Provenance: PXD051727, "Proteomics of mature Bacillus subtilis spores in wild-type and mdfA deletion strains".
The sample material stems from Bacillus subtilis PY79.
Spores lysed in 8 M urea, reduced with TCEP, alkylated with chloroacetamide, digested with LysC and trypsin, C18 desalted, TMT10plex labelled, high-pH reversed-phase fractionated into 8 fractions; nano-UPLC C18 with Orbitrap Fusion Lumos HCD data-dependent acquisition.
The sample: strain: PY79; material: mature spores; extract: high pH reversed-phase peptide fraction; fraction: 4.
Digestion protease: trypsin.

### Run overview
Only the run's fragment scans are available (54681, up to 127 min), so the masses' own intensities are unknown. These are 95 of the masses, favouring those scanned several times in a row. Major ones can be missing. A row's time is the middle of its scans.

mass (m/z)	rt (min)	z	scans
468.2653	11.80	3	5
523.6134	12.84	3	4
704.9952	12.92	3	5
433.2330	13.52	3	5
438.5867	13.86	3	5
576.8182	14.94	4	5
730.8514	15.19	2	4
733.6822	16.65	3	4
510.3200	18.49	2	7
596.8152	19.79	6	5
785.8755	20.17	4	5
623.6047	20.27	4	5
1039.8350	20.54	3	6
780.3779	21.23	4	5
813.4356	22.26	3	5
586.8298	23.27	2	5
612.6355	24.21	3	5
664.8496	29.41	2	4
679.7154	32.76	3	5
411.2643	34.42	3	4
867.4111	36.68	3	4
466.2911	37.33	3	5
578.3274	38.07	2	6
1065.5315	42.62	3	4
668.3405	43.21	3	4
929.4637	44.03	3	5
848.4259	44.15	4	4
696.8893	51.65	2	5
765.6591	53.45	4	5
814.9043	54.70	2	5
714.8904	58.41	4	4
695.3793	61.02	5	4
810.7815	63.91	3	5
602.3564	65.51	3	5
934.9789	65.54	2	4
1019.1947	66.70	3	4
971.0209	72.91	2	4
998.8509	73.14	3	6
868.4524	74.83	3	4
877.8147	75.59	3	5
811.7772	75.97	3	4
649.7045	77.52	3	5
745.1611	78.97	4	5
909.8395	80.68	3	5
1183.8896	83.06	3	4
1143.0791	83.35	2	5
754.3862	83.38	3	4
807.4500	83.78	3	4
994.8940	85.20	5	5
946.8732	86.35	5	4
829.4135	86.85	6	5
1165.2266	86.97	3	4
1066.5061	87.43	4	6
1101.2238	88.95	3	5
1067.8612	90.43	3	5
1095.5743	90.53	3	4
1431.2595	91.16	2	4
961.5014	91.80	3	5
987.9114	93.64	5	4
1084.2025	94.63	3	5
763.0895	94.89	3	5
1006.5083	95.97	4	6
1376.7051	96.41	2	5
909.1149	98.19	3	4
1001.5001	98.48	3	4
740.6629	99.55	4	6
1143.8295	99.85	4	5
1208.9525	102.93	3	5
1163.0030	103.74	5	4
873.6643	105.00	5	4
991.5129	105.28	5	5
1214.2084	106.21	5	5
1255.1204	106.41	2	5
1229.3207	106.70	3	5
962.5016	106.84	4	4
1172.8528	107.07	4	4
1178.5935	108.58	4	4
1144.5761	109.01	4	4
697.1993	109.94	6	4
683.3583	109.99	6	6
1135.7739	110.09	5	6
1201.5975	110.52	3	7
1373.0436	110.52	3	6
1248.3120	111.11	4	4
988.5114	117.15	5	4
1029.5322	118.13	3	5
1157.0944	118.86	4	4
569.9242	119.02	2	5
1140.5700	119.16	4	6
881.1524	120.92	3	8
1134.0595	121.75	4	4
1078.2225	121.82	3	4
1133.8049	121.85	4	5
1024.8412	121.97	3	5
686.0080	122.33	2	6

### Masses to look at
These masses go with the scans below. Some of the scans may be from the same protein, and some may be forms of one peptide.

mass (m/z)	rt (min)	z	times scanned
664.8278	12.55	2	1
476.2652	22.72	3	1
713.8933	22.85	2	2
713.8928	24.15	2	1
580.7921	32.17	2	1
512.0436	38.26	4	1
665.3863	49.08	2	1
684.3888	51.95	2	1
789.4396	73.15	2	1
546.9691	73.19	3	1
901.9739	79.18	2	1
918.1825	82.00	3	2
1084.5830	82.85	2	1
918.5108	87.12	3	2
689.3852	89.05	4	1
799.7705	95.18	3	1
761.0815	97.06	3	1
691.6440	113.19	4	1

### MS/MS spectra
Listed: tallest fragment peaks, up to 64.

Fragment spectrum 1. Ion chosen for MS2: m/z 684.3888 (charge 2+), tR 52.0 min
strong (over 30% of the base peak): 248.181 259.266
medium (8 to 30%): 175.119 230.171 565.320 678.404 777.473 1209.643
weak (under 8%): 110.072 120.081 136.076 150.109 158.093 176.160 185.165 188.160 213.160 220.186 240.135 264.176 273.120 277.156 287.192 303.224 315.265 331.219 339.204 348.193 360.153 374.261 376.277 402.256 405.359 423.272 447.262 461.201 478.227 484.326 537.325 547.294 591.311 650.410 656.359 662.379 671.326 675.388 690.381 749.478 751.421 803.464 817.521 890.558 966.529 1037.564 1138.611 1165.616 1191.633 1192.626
Top candidate: (+229.16)-TAYLVITSDR
ID confidence: 99%
Runners-up: none in contention
Source protein: ATP synthase gamma chain (atpG, P37810)
Matched peaks: {"230.171": "intact tag", "678.404": "b4", "777.473": "b5", "175.119": "y1", "565.320": "b3", "1037.564": "y9", "331.219": "b1", "402.256": "b2", "136.076": "Y immonium", "966.529": "y8", "303.224": "a1", "890.558": "b6", "803.464": "y7", "348.193": "AYL internal", "537.325": "a3", "158.093": "y1-NH3", "273.120": "y2-NH3", "690.381": "y6", "591.311": "y5", "675.388": "prec-H2O(2+)", "650.410": "a4", "374.261": "a2", "749.478": "a5", "360.153": "y3-NH3", "447.262": "AYLV internal", "478.227": "y4", "461.201": "y4-NH3"}

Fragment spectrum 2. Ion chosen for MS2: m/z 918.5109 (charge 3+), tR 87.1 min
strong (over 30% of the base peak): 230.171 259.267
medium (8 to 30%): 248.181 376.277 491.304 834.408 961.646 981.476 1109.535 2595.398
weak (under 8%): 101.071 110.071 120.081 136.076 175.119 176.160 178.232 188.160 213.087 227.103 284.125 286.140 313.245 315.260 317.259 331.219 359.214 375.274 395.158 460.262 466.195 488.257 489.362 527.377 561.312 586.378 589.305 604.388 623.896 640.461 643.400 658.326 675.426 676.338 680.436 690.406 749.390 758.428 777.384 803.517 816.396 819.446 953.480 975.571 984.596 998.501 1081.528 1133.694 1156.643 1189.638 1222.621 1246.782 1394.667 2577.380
Top candidate: (+229.16)-EETSTGFQLGDLIGDK(+229.16)LN(+0.98)K(+229.16)
ID confidence: 99%
Runners-up: none in contention
Source protein: Small ribosomal subunit protein bS1 homolog (ypfD, P38494)
Matched peaks: {"230.171": "intact tag", "376.277": "y1", "834.408": "b6", "961.646": "y4", "491.304": "y2", "981.476": "b7", "1109.535": "b8", "1394.667": "b11", "120.081": "F immonium", "1133.694": "y6", "488.257": "b2", "359.214": "b1", "589.305": "b3", "680.436": "y8(2+)", "953.480": "a7", "676.338": "b4", "777.384": "b5", "331.219": "a1", "586.378": "y3-H2O", "623.896": "y7(2+)", "460.262": "a2", "604.388": "y3", "1222.621": "b9", "1189.638": "b18(2+)", "749.390": "a5", "101.071": "Q immonium", "286.140": "LGD internal", "1246.782": "y7", "561.312": "a3", "658.326": "b4-H2O", "643.400": "IGDK(+229.16) internal", "816.396": "b6-H2O"}

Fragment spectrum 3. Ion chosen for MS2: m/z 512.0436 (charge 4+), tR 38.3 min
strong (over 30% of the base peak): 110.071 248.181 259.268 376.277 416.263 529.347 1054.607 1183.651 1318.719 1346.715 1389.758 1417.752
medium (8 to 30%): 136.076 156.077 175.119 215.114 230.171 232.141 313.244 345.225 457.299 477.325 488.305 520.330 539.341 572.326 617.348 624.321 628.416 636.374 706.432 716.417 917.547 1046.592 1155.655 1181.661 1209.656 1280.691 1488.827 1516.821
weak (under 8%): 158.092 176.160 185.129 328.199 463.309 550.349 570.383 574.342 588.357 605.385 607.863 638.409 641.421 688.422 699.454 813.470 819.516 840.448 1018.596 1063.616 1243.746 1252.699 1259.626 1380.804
Top candidate: (+229.16)-HQSK(+229.16)DEYAVIAIGR
ID confidence: 99%
Runners-up: none in contention
Source protein: ATP synthase gamma chain (atpG, P37810)
Matched peaks: {"1318.719": "a7", "1417.752": "b8", "1346.715": "b7", "1389.758": "a8", "1183.651": "b6", "1054.607": "b5", "416.263": "y4", "529.347": "y5", "110.071": "H immonium", "1155.655": "a6", "230.171": "intact tag", "345.225": "y3", "628.416": "y6", "1516.821": "b9", "1488.827": "a9", "175.119": "y1", "215.114": "y2-NH3", "136.076": "Y immonium", "232.141": "y2", "699.454": "y7", "158.092": "y1-NH3", "185.129": "IA internal", "328.199": "y3-NH3"}
Likely co-fragmented peptide: (+229.16)-VQLAGDTTGSK(+229.16) (3+, m/z 512.30): y1 376.277, b2 457.299, y2 463.309, y3 520.330, b3 570.383, b4 641.421, b6 813.470

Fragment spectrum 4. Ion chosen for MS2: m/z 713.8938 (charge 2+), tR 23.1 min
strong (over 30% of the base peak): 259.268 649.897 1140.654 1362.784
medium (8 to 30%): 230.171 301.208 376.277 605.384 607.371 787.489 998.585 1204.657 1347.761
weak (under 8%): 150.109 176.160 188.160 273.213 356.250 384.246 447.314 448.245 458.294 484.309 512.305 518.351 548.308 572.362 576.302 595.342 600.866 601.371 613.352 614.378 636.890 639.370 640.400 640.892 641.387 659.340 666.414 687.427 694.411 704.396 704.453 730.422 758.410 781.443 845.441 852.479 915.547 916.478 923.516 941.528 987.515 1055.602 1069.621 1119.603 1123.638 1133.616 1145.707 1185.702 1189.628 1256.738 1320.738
Top candidate: (+229.16)-AM(+15.99)QM(+15.99)VSAAK(+229.16)
ID confidence: 90%
Runners-up: none in contention
Source protein: ATP synthase gamma chain (atpG, P37810)
Matched peaks: {"230.171": "intact tag", "605.384": "y4", "301.208": "b1", "787.489": "y6-CH4SO", "376.277": "y1", "518.351": "y3", "447.314": "y2", "273.213": "a1", "704.453": "y5", "512.305": "b3-CH4SO", "384.246": "b2-CH4SO", "915.547": "y7-CH4SO", "548.308": "a3", "659.340": "b4-CH4SO", "758.410": "b5-CH4SO", "448.245": "b2", "916.478": "b7-CH4SO", "845.441": "b6-CH4SO", "987.515": "b8-CH4SO", "576.302": "b3", "687.427": "y5-NH3"}

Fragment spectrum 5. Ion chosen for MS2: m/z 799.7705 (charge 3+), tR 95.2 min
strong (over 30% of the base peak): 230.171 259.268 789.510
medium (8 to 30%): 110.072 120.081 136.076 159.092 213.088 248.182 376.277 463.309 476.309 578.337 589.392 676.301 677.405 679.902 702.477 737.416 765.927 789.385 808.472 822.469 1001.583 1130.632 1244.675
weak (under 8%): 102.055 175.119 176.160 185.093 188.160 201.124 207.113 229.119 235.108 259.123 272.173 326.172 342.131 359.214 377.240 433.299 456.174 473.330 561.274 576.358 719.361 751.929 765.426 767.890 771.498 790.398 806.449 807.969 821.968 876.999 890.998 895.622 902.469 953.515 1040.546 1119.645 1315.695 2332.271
Top candidate: (+229.16)-FVILSPDENISFEVN(+0.98)SK(+229.16)
ID confidence: 99%
Runners-up: none in contention
Source protein: Prephenate dehydratase (pheA, P21203)
Matched peaks: {"230.171": "intact tag", "789.510": "b5", "463.309": "y2", "702.477": "b4", "376.277": "y1", "589.392": "b3", "578.337": "y3", "476.309": "b2", "120.081": "F immonium", "677.405": "y4", "1244.675": "b9", "1001.583": "b7", "1130.632": "b8", "1040.546": "y7", "377.240": "b1", "771.498": "b5-H2O", "456.174": "PDEN internal", "342.131": "PDE internal", "953.515": "y6", "806.449": "y5", "102.055": "E immonium"}

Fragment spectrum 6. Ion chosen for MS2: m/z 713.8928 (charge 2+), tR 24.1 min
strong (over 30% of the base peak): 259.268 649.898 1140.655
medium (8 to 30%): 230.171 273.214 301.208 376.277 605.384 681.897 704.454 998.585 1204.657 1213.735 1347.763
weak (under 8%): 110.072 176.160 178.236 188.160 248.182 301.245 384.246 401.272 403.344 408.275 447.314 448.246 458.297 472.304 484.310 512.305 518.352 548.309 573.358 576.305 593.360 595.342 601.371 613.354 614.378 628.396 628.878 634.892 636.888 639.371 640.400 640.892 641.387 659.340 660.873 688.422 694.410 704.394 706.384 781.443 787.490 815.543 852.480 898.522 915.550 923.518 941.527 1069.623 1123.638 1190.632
The same precursor as scan 4. Shared peaks include that scan's b1, b2, b3, y1, y2, y3, y4 and y5.
Top candidate: (+229.16)-AM(+15.99)QM(+15.99)VSAAK(+229.16)
ID confidence: 90%
Runners-up: none in contention
Source protein: ATP synthase gamma chain (atpG, P37810)
Matched peaks: {"681.897": "prec-CH4SO(2+)", "230.171": "intact tag", "605.384": "y4", "376.277": "y1", "301.208": "b1", "704.454": "y5", "273.214": "a1", "447.314": "y2", "787.490": "y6-CH4SO", "512.305": "b3-CH4SO", "518.352": "y3", "915.550": "y7-CH4SO", "384.246": "b2-CH4SO", "448.246": "b2", "548.309": "a3", "576.305": "b3", "659.340": "b4-CH4SO"}

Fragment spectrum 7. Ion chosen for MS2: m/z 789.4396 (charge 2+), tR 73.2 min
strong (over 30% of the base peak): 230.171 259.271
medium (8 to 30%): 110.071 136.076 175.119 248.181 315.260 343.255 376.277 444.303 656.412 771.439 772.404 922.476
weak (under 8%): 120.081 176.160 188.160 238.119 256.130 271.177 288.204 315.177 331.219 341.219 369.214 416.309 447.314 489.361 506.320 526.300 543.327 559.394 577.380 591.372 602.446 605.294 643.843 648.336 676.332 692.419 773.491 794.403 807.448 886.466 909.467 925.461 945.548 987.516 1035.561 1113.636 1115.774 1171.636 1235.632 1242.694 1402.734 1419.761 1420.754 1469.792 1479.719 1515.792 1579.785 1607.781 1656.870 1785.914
Top candidate: (+229.16)-LTFTN(+0.98)DIPSAIR
ID confidence: 99%
Runners-up: none in contention
Source protein: UDP-glucose 6-dehydrogenase TuaD (tuaD, O32271)
Matched peaks: {"230.171": "intact tag", "656.412": "y6", "922.476": "b6", "771.439": "y7", "343.255": "b1", "175.119": "y1", "315.260": "a1", "444.303": "b2", "543.327": "y5", "807.448": "b5", "120.081": "F immonium", "526.300": "y5-NH3", "886.466": "y8", "1035.561": "b7", "288.204": "y2", "1235.632": "y11", "256.130": "PSA internal", "369.214": "IPSA internal", "591.372": "b3", "692.419": "b4", "238.119": "PSA-H2O internal", "987.516": "y9", "271.177": "y2-NH3", "416.309": "a2"}

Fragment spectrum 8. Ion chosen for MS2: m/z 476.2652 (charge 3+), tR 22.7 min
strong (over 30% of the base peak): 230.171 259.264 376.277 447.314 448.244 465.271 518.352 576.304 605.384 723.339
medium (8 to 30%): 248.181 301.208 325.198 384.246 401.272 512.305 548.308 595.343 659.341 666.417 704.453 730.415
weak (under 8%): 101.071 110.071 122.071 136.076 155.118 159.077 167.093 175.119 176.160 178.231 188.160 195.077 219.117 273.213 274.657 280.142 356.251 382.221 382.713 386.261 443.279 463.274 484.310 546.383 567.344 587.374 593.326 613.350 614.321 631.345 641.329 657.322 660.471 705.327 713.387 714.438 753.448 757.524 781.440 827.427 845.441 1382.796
The same neutral mass as scan 4, at another charge and at about the same time. Shared peaks include scan 4's b1, b2, b3, y1, y2, y3, y4 and y5.
Top candidate: (+229.16)-AM(+15.99)QM(+15.99)VSAAK(+229.16)
ID confidence: 99%
Runners-up: none in contention
Source protein: ATP synthase gamma chain (atpG, P37810)
Matched peaks: {"576.304": "b3", "605.384": "y4", "447.314": "y2", "448.244": "b2", "376.277": "y1", "518.352": "y3", "230.171": "intact tag", "723.339": "b4", "659.341": "b4-CH4SO", "512.305": "b3-CH4SO", "704.453": "y5", "301.208": "b1", "548.308": "a3", "384.246": "b2-CH4SO", "101.071": "Q immonium", "845.441": "b6-CH4SO", "705.327": "b4-H2O", "587.374": "y4-H2O", "273.213": "a1", "159.077": "SA internal"}

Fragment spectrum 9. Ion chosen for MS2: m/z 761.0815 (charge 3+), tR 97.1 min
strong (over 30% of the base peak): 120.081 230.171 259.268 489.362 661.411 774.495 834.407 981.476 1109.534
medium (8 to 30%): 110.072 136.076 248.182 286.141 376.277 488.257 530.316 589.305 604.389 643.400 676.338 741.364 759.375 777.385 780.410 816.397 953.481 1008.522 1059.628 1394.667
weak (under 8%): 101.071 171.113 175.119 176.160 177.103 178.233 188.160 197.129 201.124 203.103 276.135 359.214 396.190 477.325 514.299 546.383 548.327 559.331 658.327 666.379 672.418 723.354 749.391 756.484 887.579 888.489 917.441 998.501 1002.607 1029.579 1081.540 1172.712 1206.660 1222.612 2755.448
Relative to scan 2, the neutral mass is about 472.29 Da lighter. The peaks in common include that scan's b3, b4, b5, b6, b7, b8, b9 and b11. Shifted by that mass: that scan's y4 to 489.362 (y2 here), y6 to 661.411 (y4 here), y7 to 774.495 (y5 here).
Top candidate: (+229.16)-EETSTGFQLGDLIGDK(+229.16)L
ID confidence: 99%
Runners-up: none in contention
Source protein: Small ribosomal subunit protein bS1 homolog (ypfD, P38494)
Matched peaks: {"834.407": "b6", "661.411": "y4", "230.171": "intact tag", "120.081": "F immonium", "981.476": "b7", "489.362": "y2", "1109.534": "b8", "774.495": "y5", "816.397": "b6-H2O", "777.385": "b5", "953.481": "a7", "1059.628": "y8", "1394.667": "b11", "676.338": "b4", "604.389": "y3", "643.400": "y4-H2O", "589.305": "b3", "759.375": "b5-H2O", "286.141": "LGD internal", "488.257": "b2", "530.316": "y8(2+)", "887.579": "y6", "1222.612": "b9", "101.071": "Q immonium", "276.135": "FQ internal", "1081.540": "a8", "359.214": "b1", "658.327": "b4-H2O", "749.391": "a5", "1172.712": "y9", "1002.607": "y7", "171.113": "LG internal", "888.489": "y15-H2O(2+)", "756.484": "y5-H2O"}

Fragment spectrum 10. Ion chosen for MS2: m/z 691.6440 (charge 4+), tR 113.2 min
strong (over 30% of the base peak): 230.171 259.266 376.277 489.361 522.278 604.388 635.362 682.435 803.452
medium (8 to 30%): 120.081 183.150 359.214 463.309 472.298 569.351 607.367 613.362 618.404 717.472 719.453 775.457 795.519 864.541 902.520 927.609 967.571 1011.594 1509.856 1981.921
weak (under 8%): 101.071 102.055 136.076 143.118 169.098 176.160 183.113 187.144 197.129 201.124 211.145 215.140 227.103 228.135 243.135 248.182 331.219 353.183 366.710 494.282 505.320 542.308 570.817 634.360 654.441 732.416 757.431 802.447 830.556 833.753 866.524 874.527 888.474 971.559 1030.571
Top candidate: (+229.16)-EIPIISELTGLGDEVTFTEIK(+229.16) picked at isotope +1
ID confidence: 99%
Runners-up: none in contention
Source protein: ATP synthase gamma chain (atpG, P37810)
Matched peaks: {"376.277": "y1", "489.361": "y2", "230.171": "intact tag", "682.435": "b4", "120.081": "F immonium", "359.214": "b1", "472.298": "b2", "795.519": "b5", "719.453": "y4", "618.404": "y3", "1011.594": "b7", "864.541": "b6-H2O", "569.351": "b3", "967.571": "y6", "866.524": "y5", "102.055": "E immonium", "331.219": "a1", "228.135": "GLG internal", "654.441": "a4"}

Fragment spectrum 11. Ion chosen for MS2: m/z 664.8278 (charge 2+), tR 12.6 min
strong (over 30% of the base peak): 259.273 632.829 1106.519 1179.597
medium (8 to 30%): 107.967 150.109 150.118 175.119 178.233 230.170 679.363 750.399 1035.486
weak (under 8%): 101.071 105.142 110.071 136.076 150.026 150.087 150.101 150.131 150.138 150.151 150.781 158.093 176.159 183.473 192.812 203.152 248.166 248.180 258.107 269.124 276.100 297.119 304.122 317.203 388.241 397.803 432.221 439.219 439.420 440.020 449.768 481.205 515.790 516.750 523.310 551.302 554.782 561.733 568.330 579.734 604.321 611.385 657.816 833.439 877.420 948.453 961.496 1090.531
Top candidate: (+229.16)-SAYQAM(+15.99)QER
ID confidence: 90%
Runners-up: none in contention
Source protein: ATP synthase gamma chain (atpG, P37810)
Matched peaks: {"632.829": "prec-CH4SO(2+)", "679.363": "b4", "230.170": "intact tag", "750.399": "b5", "175.119": "y1", "551.302": "b3", "833.439": "b6-CH4SO", "948.453": "y8-CH4SO", "317.203": "b1", "961.496": "b7-CH4SO", "877.420": "y7-CH4SO", "523.310": "a3", "388.241": "b2", "432.221": "y3", "101.071": "Q immonium", "158.093": "y1-NH3", "136.076": "Y immonium"}

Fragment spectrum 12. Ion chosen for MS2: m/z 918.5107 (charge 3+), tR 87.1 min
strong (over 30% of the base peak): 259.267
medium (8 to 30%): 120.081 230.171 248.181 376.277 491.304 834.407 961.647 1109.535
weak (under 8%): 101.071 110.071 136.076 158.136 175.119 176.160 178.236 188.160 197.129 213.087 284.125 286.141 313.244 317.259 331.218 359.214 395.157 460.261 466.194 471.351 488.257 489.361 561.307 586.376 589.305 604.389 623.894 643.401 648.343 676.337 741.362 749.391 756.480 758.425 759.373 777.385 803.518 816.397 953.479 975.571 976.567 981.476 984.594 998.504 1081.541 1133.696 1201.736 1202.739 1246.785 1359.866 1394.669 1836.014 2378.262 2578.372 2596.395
Same precursor as scan 2 and at about the same time. Recurring here: that scan's b11, y1, y2, y3, y4, y6, y7 and y7(2+).
Top candidate: (+229.16)-EETSTGFQLGDLIGDK(+229.16)LN(+0.98)K(+229.16)
ID confidence: 99%
Runners-up: none in contention
Source protein: Small ribosomal subunit protein bS1 homolog (ypfD, P38494)
Matched peaks: {"376.277": "y1", "230.171": "intact tag", "834.407": "b6", "961.647": "y4", "491.304": "y2", "1109.535": "b8", "120.081": "F immonium", "981.476": "b7", "1133.696": "y6", "488.257": "b2", "1394.669": "b11", "359.214": "b1", "676.337": "b4", "589.305": "b3", "1359.866": "y8", "953.479": "a7", "777.385": "b5", "2378.262": "b18", "749.391": "a5", "460.261": "a2", "604.389": "y3", "816.397": "b6-H2O", "331.218": "a1", "586.376": "y3-H2O", "1081.541": "a8", "1246.785": "y7", "648.343": "a4", "759.373": "b5-H2O", "286.141": "LGD internal", "101.071": "Q immonium", "643.401": "IGDK(+229.16) internal", "623.894": "y7(2+)", "471.351": "K(+229.16)L internal", "561.307": "a3"}

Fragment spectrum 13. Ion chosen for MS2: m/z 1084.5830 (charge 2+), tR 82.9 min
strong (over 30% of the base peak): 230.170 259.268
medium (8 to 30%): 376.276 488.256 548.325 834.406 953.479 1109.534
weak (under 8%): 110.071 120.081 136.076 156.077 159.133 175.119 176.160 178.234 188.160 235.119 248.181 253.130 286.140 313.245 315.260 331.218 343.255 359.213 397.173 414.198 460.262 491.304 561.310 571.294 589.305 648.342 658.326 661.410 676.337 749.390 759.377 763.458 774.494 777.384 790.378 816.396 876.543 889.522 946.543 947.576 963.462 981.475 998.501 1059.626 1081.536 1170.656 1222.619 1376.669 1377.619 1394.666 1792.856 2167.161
Relative to scan 9, this peptide measures about 113.07 Da lighter. The peaks in common include that scan's b3, b4, b5, b6, b7, b8, b9 and b11. Moved by the same mass: that scan's y4 to 548.325 (y3 here), y5 to 661.410 (y4 here), y6 to 774.494 (y5 here), y7 to 889.522 (y6 here), y8 to 946.543 (y7 here).
Top candidate: (+229.16)-EETSTGFQLGDLIGDK(+229.16)
ID confidence: 99%
Runners-up: none in contention
Source protein: Small ribosomal subunit protein bS1 homolog (ypfD, P38494)
Matched peaks: {"230.170": "intact tag", "376.276": "y1", "548.325": "y3", "488.256": "b2", "834.406": "b6", "953.479": "a7", "1109.534": "b8", "359.213": "b1", "774.494": "y5", "981.475": "b7", "1394.666": "b11", "460.262": "a2", "589.305": "b3", "331.218": "a1", "676.337": "b4", "946.543": "y7", "777.384": "b5", "661.410": "y4", "749.390": "a5", "561.310": "a3", "491.304": "y2", "648.342": "a4", "120.081": "F immonium", "816.396": "b6-H2O", "1059.626": "y8", "658.326": "b4-H2O", "889.522": "y6", "1222.619": "b9", "1081.536": "a8", "759.377": "b5-H2O", "571.294": "b3-H2O", "286.140": "LGD internal", "1170.656": "y9-NH3", "963.462": "b7-H2O", "414.198": "QLGD internal"}

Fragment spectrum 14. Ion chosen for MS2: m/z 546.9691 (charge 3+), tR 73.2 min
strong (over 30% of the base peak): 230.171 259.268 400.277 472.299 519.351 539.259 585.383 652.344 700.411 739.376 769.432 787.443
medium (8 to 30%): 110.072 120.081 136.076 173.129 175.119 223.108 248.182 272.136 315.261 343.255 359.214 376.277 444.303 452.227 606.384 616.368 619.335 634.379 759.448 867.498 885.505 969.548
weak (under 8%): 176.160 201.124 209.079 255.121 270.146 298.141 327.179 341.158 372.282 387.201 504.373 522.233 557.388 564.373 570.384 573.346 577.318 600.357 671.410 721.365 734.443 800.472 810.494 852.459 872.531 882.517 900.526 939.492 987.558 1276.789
Top candidate: (+229.16)-ELIDSLSLSYNR
ID confidence: 99%
Runners-up: none in contention
Source protein: ATP synthase gamma chain (atpG, P37810)
Matched peaks: {"700.411": "b4", "739.376": "y6", "472.299": "b2", "787.443": "b5", "539.259": "y4", "230.171": "intact tag", "769.432": "b5-H2O", "585.383": "b3", "652.344": "y5", "359.214": "b1", "969.548": "b7-H2O", "173.129": "SL-CO internal", "175.119": "y1", "136.076": "Y immonium", "452.227": "y3", "272.136": "y2-NH3", "759.448": "a5", "444.303": "a2", "987.558": "b7", "201.124": "SL internal", "900.526": "b6", "721.365": "y6-H2O", "852.459": "y7", "522.233": "y4-NH3", "557.388": "a3", "882.517": "b6-H2O", "939.492": "y8", "872.531": "a6"}

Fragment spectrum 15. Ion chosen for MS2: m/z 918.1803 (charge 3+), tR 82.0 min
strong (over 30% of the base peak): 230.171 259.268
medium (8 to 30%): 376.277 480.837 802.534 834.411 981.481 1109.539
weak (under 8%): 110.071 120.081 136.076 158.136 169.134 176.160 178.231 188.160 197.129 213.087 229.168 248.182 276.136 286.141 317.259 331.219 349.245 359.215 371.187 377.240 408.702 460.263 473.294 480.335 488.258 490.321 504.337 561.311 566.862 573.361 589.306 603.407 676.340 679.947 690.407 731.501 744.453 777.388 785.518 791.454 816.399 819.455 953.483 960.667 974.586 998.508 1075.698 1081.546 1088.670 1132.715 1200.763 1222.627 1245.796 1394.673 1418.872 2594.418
Compared with scan 12, the neutral mass is about 0.99 Da lighter. The peaks in common include scan 12's b3, b4, b5, b6, b7, b8, b11 and y1. Shifted by that mass: scan 12's y2 to 490.321, y3 to 603.407, y4 to 960.667, y6 to 1132.715, y7 to 1245.796.
Top candidate: (+229.16)-EETSTGFQLGDLIGDK(+229.16)LNK(+229.16)
ID confidence: 99%
Runners-up: none in contention
Source protein: Small ribosomal subunit protein bS1 homolog (ypfD, P38494)
Matched peaks: {"230.171": "intact tag", "834.411": "b6", "480.837": "y4(2+)", "376.277": "y1", "981.481": "b7", "1109.539": "b8", "960.667": "y4", "1132.715": "y6", "120.081": "F immonium", "1394.673": "b11", "603.407": "y3", "359.215": "b1", "488.258": "b2", "777.388": "b5", "953.483": "a7", "676.340": "b4", "589.306": "b3", "490.321": "y2", "331.219": "a1", "679.947": "y8(2+)", "1075.698": "y5", "566.862": "y6(2+)", "460.263": "a2", "286.141": "LGD internal", "816.399": "b6-H2O", "1222.627": "b9", "473.294": "y2-NH3", "1245.796": "y7", "1081.546": "a8", "561.311": "a3"}

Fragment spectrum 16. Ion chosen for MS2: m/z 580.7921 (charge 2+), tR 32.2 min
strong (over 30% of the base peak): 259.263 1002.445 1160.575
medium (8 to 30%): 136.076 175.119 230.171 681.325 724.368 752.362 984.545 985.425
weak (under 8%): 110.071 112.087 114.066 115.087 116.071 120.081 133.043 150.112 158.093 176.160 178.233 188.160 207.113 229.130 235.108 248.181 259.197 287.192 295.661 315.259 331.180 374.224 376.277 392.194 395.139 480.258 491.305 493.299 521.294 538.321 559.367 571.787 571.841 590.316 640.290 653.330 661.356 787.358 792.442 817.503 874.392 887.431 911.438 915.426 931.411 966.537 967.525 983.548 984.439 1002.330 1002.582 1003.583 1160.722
Top candidate: (+229.16)-GSFC(+57.02)AYAR
ID confidence: 99%
Runners-up: none in contention
Source protein: Uncharacterized transporter YcgH (ycgH, P94383)
Matched peaks: {"1160.575": "prec", "230.171": "intact tag", "752.362": "b5", "681.325": "b4", "175.119": "y1", "136.076": "Y immonium", "724.368": "a5", "653.330": "a4", "915.426": "b6", "521.294": "b3", "887.431": "a6", "374.224": "b2", "158.093": "y1-NH3", "493.299": "a3", "395.139": "SFC(+57.02) internal", "133.043": "C(cam) immonium", "229.130": "y2-NH3", "480.258": "y4", "287.192": "b1", "120.081": "F immonium", "259.197": "a1", "874.392": "y7", "787.358": "y6", "640.290": "y5", "112.087": "R-NH3 immonium", "392.194": "y3-NH3", "571.787": "prec-H2O(2+)"}

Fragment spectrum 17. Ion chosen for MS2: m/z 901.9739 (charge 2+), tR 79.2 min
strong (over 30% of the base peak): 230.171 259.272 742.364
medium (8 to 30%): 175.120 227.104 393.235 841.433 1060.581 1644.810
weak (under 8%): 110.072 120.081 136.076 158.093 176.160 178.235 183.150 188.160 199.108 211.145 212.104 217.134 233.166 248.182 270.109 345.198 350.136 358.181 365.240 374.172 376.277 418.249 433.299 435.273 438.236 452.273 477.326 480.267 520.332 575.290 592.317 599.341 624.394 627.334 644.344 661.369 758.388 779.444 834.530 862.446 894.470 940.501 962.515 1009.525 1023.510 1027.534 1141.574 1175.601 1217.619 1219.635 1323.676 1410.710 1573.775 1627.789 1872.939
Top candidate: (+229.16)-YSFDVVSNPEFLR picked at isotope +1
ID confidence: 99%
Runners-up: none in contention
Source protein: UDP-glucose 6-dehydrogenase TuaD (tuaD, O32271)
Matched peaks: {"230.171": "intact tag", "742.364": "b4", "841.433": "b5", "175.120": "y1", "1060.581": "y9", "393.235": "b1", "365.240": "a1", "374.172": "PEF internal", "435.273": "y3", "480.267": "b2", "661.369": "y5", "120.081": "F immonium", "940.501": "b6", "136.076": "Y immonium", "350.136": "SFD internal", "644.344": "y5-NH3", "158.093": "y1-NH3", "418.249": "y3-NH3", "1141.574": "b8", "627.334": "b3", "758.388": "y6-NH3", "862.446": "y7", "452.273": "a2", "1009.525": "b7-H2O", "1175.601": "y10", "1027.534": "b7", "599.341": "a3"}

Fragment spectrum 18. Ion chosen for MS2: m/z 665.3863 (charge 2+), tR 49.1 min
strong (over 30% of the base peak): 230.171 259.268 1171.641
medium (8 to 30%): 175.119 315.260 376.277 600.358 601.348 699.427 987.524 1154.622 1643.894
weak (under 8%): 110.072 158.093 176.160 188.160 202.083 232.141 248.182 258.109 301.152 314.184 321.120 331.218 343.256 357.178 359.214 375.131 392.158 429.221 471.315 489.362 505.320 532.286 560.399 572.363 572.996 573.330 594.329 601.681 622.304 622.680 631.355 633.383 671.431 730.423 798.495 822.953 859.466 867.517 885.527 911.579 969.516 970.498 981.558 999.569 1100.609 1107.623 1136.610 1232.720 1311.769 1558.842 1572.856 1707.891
Top candidate: (+229.16)-IQEVVSNVGR
ID confidence: 99%
Runners-up: none in contention
Source protein: ATP synthase gamma chain (atpG, P37810)
Matched peaks: {"230.171": "intact tag", "699.427": "b4", "600.358": "b3", "987.524": "y9", "175.119": "y1", "315.260": "a1", "798.495": "b5", "343.256": "b1", "730.423": "y7", "999.569": "b7", "885.527": "b6", "859.466": "y8", "471.315": "b2", "158.093": "y1-NH3", "867.517": "b6-H2O", "631.355": "y6", "572.363": "a3", "532.286": "y5", "357.178": "QEV internal", "970.498": "y9-NH3", "969.516": "y9-H2O", "314.184": "y3-NH3", "981.558": "b7-H2O", "671.431": "a4", "301.152": "VSN internal", "232.141": "y2"}

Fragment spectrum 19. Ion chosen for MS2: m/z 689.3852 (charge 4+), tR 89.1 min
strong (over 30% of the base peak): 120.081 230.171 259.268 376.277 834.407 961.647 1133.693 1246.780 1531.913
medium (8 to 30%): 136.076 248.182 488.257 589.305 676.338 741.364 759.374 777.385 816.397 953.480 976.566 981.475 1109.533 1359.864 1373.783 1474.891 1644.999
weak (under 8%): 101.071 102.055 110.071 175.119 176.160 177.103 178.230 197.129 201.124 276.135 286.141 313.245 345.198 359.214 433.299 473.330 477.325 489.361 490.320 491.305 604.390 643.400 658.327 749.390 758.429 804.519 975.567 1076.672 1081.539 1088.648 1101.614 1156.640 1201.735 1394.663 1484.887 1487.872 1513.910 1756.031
Top candidate: (+229.16)-EETSTGFQLGDLIGDK(+229.16)LN(+0.98)K(+229.16) picked at isotope +1
ID confidence: 90%
Runners-up: none in contention
Source protein: Small ribosomal subunit protein bS1 homolog (ypfD, P38494)
Matched peaks: {"1531.913": "y10", "834.407": "b6", "1133.693": "y6", "230.171": "intact tag", "376.277": "y1", "120.081": "F immonium", "1246.780": "y7", "961.647": "y4", "1644.999": "y11", "1359.864": "y8", "981.475": "b7", "1109.533": "b8", "816.397": "b6-H2O", "953.480": "a7", "777.385": "b5", "676.338": "b4", "1474.891": "y9", "589.305": "b3", "488.257": "b2", "759.374": "b5-H2O", "1076.672": "y5", "286.141": "LGD internal", "1756.031": "y12-NH3", "276.135": "FQ internal", "101.071": "Q immonium", "491.305": "y2", "604.390": "y3", "1394.663": "b11", "1081.539": "a8", "658.327": "b4-H2O", "359.214": "b1", "1513.910": "y10-H2O", "749.390": "a5", "643.400": "IGDK(+229.16) internal", "102.055": "E immonium"}

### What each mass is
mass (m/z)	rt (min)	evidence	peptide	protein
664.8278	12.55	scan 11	(+229.16)-SAYQAM(+15.99)QER	atpG
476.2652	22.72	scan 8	(+229.16)-AM(+15.99)QM(+15.99)VSAAK(+229.16)	atpG
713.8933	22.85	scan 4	(+229.16)-AM(+15.99)QM(+15.99)VSAAK(+229.16)	atpG
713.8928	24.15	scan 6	(+229.16)-AM(+15.99)QM(+15.99)VSAAK(+229.16)	atpG
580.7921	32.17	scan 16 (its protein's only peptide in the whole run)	(+229.16)-GSFC(+57.02)AYAR	ycgH (rests on one peptide)
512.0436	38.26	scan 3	(+229.16)-HQSK(+229.16)DEYAVIAIGR	atpG
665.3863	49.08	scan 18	(+229.16)-IQEVVSNVGR	atpG
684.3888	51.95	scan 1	(+229.16)-TAYLVITSDR	atpG
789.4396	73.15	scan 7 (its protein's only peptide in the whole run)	(+229.16)-LTFTN(+0.98)DIPSAIR	tuaD (rests on one peptide)
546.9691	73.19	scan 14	(+229.16)-ELIDSLSLSYNR	atpG
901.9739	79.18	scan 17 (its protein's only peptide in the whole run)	(+229.16)-YSFDVVSNPEFLR picked at isotope +1	tuaD (rests on one peptide)
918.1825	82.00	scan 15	(+229.16)-EETSTGFQLGDLIGDK(+229.16)LNK(+229.16)	ypfD
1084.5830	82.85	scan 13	(+229.16)-EETSTGFQLGDLIGDK(+229.16)	ypfD
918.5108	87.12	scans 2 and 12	(+229.16)-EETSTGFQLGDLIGDK(+229.16)LN(+0.98)K(+229.16)	ypfD
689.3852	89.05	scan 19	(+229.16)-EETSTGFQLGDLIGDK(+229.16)LN(+0.98)K(+229.16) picked at isotope +1	ypfD
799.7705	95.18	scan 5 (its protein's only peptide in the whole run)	(+229.16)-FVILSPDENISFEVN(+0.98)SK(+229.16)	pheA (rests on one peptide)
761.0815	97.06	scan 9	(+229.16)-EETSTGFQLGDLIGDK(+229.16)L	ypfD
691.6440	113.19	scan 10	(+229.16)-EIPIISELTGLGDEVTFTEIK(+229.16) picked at isotope +1	atpG

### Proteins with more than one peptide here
- Scans 1, 3, 4, 6, 8, 10, 11, 14 and 18: 7 peptides of ATP synthase gamma chain (atpG, P37810). These scans cover residues 23-31, 49-58, 76-85, 98-120, 130-150 and 255-266 of its 287 residues.
- Scans 2, 9, 12, 13, 15 and 19: 3 peptides of Small ribosomal subunit protein bS1 homolog (ypfD, P38494). These scans cover residues 362-380 of its 382 residues.
- Scans 7 and 17: 2 peptides of UDP-glucose 6-dehydrogenase TuaD (tuaD, O32271). These scans cover residues 65-76 and 143-155 of its 461 residues.